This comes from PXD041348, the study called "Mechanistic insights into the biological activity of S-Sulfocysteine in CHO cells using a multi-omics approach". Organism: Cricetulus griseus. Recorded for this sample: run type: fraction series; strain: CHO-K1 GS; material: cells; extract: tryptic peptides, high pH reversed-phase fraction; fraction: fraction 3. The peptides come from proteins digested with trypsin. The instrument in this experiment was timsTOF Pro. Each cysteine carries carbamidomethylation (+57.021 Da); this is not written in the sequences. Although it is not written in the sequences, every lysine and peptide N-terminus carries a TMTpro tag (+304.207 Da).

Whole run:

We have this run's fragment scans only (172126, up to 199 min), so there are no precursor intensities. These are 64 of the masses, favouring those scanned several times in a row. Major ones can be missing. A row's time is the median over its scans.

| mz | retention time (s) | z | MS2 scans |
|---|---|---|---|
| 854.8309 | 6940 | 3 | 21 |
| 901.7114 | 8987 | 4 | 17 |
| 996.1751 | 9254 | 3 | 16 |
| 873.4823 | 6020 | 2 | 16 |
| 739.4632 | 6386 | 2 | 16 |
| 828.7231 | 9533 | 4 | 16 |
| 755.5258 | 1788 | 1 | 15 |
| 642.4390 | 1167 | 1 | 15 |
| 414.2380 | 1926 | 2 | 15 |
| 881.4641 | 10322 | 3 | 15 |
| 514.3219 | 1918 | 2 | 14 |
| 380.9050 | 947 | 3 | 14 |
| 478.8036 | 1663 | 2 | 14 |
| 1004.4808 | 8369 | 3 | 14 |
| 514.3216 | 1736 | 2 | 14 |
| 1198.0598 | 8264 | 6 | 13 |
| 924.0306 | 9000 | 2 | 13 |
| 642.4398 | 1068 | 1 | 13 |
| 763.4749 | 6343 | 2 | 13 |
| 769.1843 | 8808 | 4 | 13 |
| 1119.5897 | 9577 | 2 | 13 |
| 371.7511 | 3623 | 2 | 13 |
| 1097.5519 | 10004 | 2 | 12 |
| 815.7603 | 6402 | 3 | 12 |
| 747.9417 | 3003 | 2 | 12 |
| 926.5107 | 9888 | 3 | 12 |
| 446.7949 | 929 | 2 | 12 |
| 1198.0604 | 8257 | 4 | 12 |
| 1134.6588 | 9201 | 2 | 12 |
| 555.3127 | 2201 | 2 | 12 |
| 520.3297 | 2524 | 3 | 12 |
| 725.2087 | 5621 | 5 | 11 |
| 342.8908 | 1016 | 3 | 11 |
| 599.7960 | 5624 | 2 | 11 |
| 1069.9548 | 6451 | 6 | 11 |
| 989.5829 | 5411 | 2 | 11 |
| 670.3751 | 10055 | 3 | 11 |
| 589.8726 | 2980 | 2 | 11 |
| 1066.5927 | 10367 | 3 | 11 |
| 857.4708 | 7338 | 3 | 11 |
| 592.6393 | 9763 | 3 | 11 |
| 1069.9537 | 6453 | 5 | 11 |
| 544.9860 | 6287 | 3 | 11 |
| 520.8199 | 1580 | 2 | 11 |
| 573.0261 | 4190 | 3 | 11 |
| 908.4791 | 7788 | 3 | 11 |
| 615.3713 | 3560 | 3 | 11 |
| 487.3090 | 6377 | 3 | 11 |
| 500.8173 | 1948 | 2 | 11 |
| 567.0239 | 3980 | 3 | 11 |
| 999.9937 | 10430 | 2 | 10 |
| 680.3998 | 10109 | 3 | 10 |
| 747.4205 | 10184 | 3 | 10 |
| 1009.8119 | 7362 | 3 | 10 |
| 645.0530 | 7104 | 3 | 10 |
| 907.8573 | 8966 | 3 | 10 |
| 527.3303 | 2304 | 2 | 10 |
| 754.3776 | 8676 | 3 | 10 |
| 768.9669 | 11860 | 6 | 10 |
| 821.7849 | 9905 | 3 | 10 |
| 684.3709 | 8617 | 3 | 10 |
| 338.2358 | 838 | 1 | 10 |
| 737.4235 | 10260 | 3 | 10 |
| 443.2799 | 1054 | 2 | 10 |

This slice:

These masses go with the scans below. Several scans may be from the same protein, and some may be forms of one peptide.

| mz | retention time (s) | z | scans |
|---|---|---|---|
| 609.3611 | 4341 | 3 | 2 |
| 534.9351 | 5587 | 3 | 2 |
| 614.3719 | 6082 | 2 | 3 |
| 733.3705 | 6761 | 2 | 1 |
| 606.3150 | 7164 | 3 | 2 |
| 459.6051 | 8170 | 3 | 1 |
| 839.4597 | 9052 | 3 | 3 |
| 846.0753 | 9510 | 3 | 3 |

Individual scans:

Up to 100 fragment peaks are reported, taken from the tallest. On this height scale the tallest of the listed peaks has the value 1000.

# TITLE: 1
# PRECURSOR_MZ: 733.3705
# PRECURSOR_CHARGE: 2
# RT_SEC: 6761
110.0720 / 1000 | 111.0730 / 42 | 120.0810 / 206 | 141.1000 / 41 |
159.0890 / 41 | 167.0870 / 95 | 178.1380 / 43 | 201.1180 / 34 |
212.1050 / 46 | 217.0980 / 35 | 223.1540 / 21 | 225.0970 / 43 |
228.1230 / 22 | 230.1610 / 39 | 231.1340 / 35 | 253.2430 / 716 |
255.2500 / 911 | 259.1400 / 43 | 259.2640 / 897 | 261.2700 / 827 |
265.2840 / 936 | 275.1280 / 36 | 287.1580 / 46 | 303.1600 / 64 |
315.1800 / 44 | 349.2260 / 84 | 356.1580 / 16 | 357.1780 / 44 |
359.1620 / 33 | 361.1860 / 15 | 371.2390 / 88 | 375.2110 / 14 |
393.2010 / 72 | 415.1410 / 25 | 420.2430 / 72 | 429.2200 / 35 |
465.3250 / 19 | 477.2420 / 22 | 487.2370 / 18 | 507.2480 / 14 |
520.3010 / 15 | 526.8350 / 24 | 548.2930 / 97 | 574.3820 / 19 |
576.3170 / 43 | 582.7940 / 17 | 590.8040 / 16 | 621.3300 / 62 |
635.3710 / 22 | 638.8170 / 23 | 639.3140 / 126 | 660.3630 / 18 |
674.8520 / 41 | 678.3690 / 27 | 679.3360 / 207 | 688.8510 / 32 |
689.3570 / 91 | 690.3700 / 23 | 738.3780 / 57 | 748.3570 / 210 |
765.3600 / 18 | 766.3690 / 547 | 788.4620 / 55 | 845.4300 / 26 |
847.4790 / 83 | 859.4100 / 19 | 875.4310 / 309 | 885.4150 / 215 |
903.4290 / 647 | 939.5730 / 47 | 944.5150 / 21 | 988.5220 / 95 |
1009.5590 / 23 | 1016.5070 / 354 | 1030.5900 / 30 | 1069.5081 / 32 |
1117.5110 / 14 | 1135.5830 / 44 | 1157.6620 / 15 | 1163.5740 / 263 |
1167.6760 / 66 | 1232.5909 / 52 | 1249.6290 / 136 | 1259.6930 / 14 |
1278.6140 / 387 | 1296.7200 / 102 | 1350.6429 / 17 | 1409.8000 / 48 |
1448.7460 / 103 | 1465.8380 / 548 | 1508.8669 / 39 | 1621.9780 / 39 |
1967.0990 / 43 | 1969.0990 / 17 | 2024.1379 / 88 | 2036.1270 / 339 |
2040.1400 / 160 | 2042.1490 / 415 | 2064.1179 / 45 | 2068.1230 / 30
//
Peak identities:
* 420.2430 = b1 +D
* 548.2930 = b2 +Q
* 679.3360 = b3 +M
* 766.3690 = b4 +S
* 903.4290 = b5 +H
* 1016.5070 = b6 +L
* 1163.5740 = b7 +F
* 639.3140 = b8++ +N
* 688.8510 = b9++ +V
* 748.3570 = b4-H2O
* 885.4150 = b5-H2O
* 520.3010 = a2
* 738.3780 = a4
* 875.4310 = a5
* 988.5220 = a6
* 1135.5830 = a7
* 361.1860 = internal FNV
* 110.0720 = immonium H
* 120.0810 = immonium F
Candidate peptides: {"DQMSHLFNVA": 0.99}
Source protein: Multifunctional protein CAD (Cad, A0A9J7GDP4)

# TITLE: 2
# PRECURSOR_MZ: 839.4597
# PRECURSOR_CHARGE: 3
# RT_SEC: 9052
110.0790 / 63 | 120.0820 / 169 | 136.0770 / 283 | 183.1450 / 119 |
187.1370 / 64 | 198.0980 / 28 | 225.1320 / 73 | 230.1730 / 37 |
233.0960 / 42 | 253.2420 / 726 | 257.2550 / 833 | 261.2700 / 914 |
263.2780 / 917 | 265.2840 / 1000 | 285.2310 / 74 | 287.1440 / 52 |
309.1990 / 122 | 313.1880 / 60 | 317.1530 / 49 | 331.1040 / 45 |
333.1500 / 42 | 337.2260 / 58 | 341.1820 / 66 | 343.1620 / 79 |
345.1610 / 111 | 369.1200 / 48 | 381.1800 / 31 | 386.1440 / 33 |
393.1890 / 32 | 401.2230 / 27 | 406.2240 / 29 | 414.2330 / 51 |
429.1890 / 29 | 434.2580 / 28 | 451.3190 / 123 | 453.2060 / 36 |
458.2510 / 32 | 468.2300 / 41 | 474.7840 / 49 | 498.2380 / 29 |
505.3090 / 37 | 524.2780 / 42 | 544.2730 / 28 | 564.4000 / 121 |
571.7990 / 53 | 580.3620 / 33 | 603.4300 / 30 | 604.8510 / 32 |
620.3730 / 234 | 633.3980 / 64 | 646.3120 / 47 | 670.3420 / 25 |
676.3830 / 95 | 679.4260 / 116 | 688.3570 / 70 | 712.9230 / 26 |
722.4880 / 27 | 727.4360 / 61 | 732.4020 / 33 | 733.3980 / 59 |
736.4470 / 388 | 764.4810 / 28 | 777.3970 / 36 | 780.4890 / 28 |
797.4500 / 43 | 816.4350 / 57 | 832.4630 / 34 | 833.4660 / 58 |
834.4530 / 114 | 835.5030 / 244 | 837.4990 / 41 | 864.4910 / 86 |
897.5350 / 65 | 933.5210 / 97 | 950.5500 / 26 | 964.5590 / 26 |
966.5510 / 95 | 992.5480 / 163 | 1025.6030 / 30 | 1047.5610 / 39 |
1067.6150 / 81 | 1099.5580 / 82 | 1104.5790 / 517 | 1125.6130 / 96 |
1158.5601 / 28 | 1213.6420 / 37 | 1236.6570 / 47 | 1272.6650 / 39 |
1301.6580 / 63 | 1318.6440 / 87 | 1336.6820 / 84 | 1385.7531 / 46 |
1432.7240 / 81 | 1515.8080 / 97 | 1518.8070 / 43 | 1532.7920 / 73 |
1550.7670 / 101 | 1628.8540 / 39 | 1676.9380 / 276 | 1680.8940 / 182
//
Peak identities:
* 451.3190 = y1 +K
* 564.4000 = y2 +L
* 679.4260 = y3 +D
* 736.4470 = y4 +G
* 966.5510 = y6 +MV
* 1067.6150 = y7 +T
* 434.2580 = b1 +E
* 676.3830 = b3 +EL
* 733.3980 = b4 +G
* 834.4530 = b5 +T
* 933.5210 = b6 +V
* 1047.5610 = b7 +N
* 1104.5790 = b8 +G
* 1336.6820 = b10 +MT
* 474.7840 = y6-H2O++
* 816.4350 = b5-H2O
* 1318.6440 = b10-H2O
* 1432.7240 = b11-NH3
* 1532.7920 = b12-H2O
* 833.4660 = p-H2O+++
Candidate peptides: {"EELGTVNGMTITMVGDLK": 0.99}
Source protein: Multifunctional protein CAD (Cad, A0A9J7GDP4)

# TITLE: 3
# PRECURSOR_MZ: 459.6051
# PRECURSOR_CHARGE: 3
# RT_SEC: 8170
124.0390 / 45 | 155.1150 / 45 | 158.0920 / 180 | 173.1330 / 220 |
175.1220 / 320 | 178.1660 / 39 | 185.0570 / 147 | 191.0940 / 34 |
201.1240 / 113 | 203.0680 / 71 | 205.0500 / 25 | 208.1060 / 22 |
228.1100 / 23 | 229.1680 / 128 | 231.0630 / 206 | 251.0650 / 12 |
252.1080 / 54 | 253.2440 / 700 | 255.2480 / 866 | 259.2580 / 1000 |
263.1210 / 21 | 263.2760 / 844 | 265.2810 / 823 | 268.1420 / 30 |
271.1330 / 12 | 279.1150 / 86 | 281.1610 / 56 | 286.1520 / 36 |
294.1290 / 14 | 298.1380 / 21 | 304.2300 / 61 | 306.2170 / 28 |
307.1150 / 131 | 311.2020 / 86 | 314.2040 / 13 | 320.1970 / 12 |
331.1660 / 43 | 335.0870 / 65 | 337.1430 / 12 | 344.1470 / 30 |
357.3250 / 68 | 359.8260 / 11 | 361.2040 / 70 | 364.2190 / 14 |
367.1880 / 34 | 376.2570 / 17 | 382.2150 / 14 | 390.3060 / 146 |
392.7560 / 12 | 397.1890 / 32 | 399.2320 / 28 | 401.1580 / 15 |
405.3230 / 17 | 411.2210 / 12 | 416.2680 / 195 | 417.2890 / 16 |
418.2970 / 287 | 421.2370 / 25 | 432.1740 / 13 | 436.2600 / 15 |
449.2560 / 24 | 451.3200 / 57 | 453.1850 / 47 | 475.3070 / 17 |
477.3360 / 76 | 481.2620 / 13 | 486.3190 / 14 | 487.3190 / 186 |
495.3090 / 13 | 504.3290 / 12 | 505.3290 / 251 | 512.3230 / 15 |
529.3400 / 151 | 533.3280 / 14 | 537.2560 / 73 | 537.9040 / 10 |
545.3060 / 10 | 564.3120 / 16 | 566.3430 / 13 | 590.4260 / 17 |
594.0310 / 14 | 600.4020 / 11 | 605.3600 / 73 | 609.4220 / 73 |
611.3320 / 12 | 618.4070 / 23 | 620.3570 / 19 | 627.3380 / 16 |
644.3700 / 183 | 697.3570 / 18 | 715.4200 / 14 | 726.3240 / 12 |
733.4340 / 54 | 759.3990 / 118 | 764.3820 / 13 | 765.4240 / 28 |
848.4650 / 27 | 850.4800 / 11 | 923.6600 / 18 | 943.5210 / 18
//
Peak identities:
* 175.1220 = y1 +R
* 416.2680 = y3 +LQ
* 529.3400 = y4 +L
* 644.3700 = y5 +D
* 759.3990 = y6 +D
* 418.2970 = b1 +L
* 505.3290 = b2 +S
* 618.4070 = b3 +L
* 733.4340 = b4 +D
* 848.4650 = b5 +D
* 158.0920 = y1-NH3
* 286.1520 = y2-NH3
* 399.2320 = y3-NH3
* 512.3230 = y4-NH3
* 627.3380 = y5-NH3
* 487.3190 = b2-H2O
* 600.4020 = b3-H2O
* 715.4200 = b4-H2O
* 390.3060 = a1
* 477.3360 = a2
* 590.4260 = a3
Candidate peptides: {"LSLDDLLQR": 0.99}
Source protein: Multifunctional protein CAD (Cad, A0A9J7GDP4)

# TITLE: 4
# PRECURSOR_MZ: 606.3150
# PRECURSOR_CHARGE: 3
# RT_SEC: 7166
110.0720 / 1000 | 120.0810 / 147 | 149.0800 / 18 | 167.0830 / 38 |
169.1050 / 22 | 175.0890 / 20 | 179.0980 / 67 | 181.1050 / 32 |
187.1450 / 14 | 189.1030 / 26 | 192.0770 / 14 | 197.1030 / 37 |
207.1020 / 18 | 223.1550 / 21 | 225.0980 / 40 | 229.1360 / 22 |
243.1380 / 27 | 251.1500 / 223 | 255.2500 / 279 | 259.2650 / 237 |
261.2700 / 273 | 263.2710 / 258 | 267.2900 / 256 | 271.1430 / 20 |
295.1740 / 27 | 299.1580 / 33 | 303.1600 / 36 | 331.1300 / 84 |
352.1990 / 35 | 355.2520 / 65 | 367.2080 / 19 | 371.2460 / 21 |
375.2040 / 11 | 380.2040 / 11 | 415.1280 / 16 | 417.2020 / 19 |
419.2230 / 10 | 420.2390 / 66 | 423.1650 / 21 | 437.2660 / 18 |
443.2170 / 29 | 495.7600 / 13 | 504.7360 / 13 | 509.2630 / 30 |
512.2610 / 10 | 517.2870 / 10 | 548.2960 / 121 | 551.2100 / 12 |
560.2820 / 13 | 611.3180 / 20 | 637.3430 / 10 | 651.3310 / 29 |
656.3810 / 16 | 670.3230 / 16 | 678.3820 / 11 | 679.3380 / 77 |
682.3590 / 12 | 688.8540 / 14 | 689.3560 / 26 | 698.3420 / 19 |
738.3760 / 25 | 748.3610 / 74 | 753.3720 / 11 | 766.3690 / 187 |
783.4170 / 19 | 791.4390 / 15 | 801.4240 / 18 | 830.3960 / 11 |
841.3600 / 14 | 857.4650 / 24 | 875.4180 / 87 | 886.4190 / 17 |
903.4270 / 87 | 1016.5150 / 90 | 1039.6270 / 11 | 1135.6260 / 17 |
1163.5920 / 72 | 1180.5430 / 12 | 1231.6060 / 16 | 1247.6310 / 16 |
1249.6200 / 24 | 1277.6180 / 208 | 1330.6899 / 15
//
Compared with scan 1, the neutral mass is about 351.20 Da heavier. Recurring here: that scan's b1, b2, b3, b4, b5, b6, b7 and b9++.
Peak identities:
* 801.4240 = y7
* 380.2040 = y10+++ +SHL
* 420.2390 = b1 +D
* 548.2960 = b2 +Q
* 679.3380 = b3 +M
* 766.3690 = b4 +S
* 903.4270 = b5 +H
* 1016.5150 = b6 +L
* 1163.5920 = b7 +F
* 1277.6180 = b8 +N
* 688.8540 = b9++ +V
* 352.1990 = y3-H2O
* 783.4170 = y7-H2O
* 517.2870 = y9-H2O++
* 748.3610 = b4-H2O
* 443.2170 = b5-H2O++
* 738.3760 = a4
* 1249.6200 = a8
* 197.1030 = internal SH-CO
* 223.1550 = internal HL-CO
* 225.0980 = internal SH
* 251.1500 = internal HL
* 375.2040 = internal LFN
* 512.2610 = internal HLFN
* 110.0720 = immonium H
* 120.0810 = immonium F
Candidate peptides: {"DQMSHLFNVAHTL": 0.99}
Source protein: Multifunctional protein CAD (Cad, A0A9J7GDP4)

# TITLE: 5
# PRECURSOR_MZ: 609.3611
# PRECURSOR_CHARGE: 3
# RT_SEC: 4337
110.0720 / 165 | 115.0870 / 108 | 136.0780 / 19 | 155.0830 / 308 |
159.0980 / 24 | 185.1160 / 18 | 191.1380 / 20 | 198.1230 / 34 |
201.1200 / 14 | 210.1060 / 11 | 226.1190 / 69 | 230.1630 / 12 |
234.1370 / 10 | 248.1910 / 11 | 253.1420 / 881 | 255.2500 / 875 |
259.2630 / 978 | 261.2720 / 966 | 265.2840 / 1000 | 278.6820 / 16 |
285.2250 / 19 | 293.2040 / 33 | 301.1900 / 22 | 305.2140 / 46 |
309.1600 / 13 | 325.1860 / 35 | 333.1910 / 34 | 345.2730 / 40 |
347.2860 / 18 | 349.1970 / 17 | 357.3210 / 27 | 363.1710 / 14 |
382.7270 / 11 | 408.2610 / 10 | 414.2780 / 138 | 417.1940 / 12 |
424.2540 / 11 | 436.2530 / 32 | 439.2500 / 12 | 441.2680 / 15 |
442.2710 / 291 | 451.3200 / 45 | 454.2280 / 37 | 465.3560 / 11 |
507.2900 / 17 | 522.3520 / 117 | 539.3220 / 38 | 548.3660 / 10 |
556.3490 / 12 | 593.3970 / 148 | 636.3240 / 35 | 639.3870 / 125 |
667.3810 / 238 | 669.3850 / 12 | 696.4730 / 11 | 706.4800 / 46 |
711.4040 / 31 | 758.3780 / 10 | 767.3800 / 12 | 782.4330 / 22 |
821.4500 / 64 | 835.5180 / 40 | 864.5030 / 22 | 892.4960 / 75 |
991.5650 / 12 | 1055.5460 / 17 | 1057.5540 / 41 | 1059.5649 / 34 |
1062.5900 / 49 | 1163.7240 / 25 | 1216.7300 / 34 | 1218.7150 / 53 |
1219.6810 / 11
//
Peak identities:
* 451.3200 = y1 +K
* 522.3520 = y2 +A
* 593.3970 = y3 +A
* 706.4800 = y4 +L
* 835.5180 = y5 +E
* 442.2710 = b1 +H
* 539.3220 = b2 +P
* 667.3810 = b3 +Q
* 382.7270 = b4++ +P
* 821.4500 = b5 +G
* 892.4960 = b6 +A
* 991.5650 = b7 +V
* 325.1860 = b3-H2O++
* 414.2780 = a1
* 639.3870 = a3
* 864.5030 = a6
* 226.1190 = internal PGA
* 454.2280 = internal PGAVE
* 110.0720 = immonium H
* 305.2140 = cleaved tag
Candidate peptides: {"HPQPGAVELAAK": 0.99}
Source protein: Multifunctional protein CAD (Cad, A0A9J7GDP4)

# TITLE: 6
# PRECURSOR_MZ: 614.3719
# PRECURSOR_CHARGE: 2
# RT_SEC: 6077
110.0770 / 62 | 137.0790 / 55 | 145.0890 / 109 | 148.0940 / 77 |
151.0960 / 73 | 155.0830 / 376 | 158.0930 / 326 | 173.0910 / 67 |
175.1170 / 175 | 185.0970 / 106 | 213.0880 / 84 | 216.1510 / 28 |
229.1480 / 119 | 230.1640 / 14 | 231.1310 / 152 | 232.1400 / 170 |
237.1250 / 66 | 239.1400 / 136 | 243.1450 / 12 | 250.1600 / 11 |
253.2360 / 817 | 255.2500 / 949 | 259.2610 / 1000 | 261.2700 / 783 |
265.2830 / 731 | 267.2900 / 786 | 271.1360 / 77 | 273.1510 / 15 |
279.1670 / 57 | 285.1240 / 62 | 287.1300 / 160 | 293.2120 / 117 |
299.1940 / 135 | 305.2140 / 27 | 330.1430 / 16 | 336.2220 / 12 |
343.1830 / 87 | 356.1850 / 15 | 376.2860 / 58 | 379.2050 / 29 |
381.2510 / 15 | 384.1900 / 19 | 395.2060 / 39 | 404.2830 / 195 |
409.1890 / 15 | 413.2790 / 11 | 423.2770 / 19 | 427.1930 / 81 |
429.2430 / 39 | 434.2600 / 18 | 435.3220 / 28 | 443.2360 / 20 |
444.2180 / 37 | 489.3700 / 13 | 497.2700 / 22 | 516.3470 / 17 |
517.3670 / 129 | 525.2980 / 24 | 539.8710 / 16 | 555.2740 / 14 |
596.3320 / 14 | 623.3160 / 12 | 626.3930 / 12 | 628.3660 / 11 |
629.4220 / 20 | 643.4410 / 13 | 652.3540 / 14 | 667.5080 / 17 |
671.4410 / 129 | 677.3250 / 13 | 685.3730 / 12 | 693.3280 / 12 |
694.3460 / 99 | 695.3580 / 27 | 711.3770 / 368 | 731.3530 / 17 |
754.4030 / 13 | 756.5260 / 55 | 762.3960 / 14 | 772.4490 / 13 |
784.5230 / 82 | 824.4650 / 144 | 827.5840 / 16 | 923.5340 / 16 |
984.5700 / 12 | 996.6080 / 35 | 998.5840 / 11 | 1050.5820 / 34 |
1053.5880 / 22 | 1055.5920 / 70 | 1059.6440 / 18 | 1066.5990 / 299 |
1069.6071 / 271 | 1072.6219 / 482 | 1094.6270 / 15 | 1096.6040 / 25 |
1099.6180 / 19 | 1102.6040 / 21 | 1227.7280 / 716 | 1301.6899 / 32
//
Peak identities:
* 175.1170 = y1 +R
* 232.1400 = y2 +G
* 444.2180 = y4 +PD
* 711.3770 = y7 +PGL
* 824.4650 = y8 +I
* 404.2830 = b1 +V
* 517.3670 = b2 +I
* 671.4410 = b4 +PG
* 784.5230 = b5 +L
* 996.6080 = b7 +PD
* 158.0930 = y1-NH3
* 330.1430 = y3-NH3
* 427.1930 = y4-NH3
* 694.3460 = y7-NH3
* 376.2860 = a1
* 489.3700 = a2
* 643.4410 = a4
* 756.5260 = a5
* 305.2140 = cleaved tag
Candidate peptides: {"VIPGLPDGR": 0.99}
Source protein: Multifunctional protein CAD (Cad, A0A9J7GDP4)

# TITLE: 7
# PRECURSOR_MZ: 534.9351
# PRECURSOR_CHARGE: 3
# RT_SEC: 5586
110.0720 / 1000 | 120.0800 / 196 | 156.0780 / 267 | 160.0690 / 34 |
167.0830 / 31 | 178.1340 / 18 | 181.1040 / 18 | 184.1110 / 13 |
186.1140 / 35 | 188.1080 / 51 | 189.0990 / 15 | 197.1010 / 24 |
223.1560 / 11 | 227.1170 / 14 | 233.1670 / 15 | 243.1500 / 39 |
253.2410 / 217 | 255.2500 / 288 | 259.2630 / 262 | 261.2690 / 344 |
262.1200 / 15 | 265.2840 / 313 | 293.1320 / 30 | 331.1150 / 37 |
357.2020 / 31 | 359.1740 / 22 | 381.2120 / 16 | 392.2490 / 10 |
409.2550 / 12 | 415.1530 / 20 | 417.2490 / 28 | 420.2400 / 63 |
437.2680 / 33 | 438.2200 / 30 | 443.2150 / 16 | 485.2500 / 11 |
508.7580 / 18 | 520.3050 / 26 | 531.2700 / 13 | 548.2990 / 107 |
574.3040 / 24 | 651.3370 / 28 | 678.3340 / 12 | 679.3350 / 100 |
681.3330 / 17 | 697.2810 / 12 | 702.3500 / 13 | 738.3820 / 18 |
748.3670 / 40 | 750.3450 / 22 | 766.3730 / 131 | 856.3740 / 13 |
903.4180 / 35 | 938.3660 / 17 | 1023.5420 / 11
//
Compared with scan 1, this peptide measures about 137.06 Da heavier. Shared peaks include that scan's b1, b2, b3, b4 and b5.
Peak identities:
* 156.0780 = y1 +H
* 227.1170 = y2 +A
* 420.2400 = b1 +D
* 548.2990 = b2 +Q
* 679.3350 = b3 +M
* 766.3730 = b4 +S
* 903.4180 = b5 +H
* 508.7580 = b6++ +L
* 531.2700 = b2-NH3
* 748.3670 = b4-H2O
* 443.2150 = b5-H2O++
* 392.2490 = a1
* 520.3050 = a2
* 651.3370 = a3
* 262.1200 = internal FN
* 485.2500 = internal SHLF
* 110.0720 = immonium H
* 120.0800 = immonium F
Candidate peptides: {"DQMSHLFNVAH": 0.99}
Source protein: Multifunctional protein CAD (Cad, A0A9J7GDP4)

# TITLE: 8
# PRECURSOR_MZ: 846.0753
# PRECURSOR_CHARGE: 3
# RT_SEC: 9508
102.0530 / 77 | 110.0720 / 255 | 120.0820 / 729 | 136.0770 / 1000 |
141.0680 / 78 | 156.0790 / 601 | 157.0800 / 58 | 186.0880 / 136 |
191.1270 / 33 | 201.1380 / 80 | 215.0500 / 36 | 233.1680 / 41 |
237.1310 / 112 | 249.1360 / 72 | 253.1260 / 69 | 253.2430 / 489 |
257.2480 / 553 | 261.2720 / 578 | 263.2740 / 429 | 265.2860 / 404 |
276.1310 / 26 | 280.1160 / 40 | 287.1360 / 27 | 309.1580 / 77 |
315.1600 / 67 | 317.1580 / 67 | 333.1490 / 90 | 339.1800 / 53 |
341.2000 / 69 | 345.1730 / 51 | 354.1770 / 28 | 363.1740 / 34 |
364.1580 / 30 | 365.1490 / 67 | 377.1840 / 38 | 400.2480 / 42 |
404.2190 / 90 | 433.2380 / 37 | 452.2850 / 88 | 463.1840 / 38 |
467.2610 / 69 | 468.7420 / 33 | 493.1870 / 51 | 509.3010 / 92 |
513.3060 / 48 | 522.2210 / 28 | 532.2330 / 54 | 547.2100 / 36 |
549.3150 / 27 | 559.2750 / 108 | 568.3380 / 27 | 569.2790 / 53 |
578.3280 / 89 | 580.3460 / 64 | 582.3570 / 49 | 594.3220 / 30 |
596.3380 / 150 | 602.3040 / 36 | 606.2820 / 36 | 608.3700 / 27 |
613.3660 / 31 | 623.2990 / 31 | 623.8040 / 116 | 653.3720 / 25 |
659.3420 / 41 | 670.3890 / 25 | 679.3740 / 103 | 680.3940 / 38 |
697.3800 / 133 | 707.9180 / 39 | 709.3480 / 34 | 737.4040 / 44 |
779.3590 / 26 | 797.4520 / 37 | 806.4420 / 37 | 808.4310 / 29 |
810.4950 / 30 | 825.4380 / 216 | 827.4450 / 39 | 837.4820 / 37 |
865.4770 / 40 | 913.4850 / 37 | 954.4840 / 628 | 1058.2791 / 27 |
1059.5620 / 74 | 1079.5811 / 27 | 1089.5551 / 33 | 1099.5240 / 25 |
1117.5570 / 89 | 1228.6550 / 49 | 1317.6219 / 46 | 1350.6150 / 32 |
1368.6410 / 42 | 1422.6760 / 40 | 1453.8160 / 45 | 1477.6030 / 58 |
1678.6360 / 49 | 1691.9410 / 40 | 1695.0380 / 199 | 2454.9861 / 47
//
Peak identities:
* 156.0790 = y1 +H
* 253.1260 = y2 +P
* 354.1770 = y3 +T
* 467.2610 = y4 +L
* 580.3460 = y5 +I
* 1059.5620 = y9
* 452.2850 = b1 +F
* 509.3010 = b2 +G
* 596.3380 = b3 +S
* 697.3800 = b4 +T
* 825.4380 = b5 +Q
* 954.4840 = b6 +E
* 1117.5570 = b7 +Y
* 1317.6219 = b9 +EA
* 578.3280 = b3-H2O
* 679.3740 = b4-H2O
* 808.4310 = b5-NH3
* 1099.5240 = b7-H2O
* 568.3380 = a3
* 797.4520 = a5
* 1089.5551 = a7
* 186.0880 = internal GQ
* 493.1870 = internal CFGQ
* 522.2210 = internal TQEY
* 110.0720 = immonium H
* 120.0820 = immonium F
* 136.0770 = immonium Y
Candidate peptides: {"FGSTQEYEACFGQFILTPH": 0.99}
Source protein: Multifunctional protein CAD (Cad, A0A9J7GDP4)

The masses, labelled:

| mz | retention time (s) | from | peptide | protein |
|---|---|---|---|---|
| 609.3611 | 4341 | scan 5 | HPQPGAVELAAK | Cad |
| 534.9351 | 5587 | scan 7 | DQMSHLFNVAH | Cad |
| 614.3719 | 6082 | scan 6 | VIPGLPDGR | Cad |
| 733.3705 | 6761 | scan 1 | DQMSHLFNVA | Cad |
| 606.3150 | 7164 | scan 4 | DQMSHLFNVAHTL | Cad |
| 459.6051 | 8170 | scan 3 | LSLDDLLQR | Cad |
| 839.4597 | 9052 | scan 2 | EELGTVNGMTITMVGDLK | Cad |
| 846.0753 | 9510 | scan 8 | FGSTQEYEACFGQFILTPH | Cad |

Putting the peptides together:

- Scans 1, 2, 3, 4, 5, 6, 7 and 8: 8 peptides of Multifunctional protein CAD (Cad, A0A9J7GDP4). These scans cover residues 1723-1731, 1840-1848, 1952-1964, 2042-2053, 2082-2099 and 2169-2187 of its 2242 residues.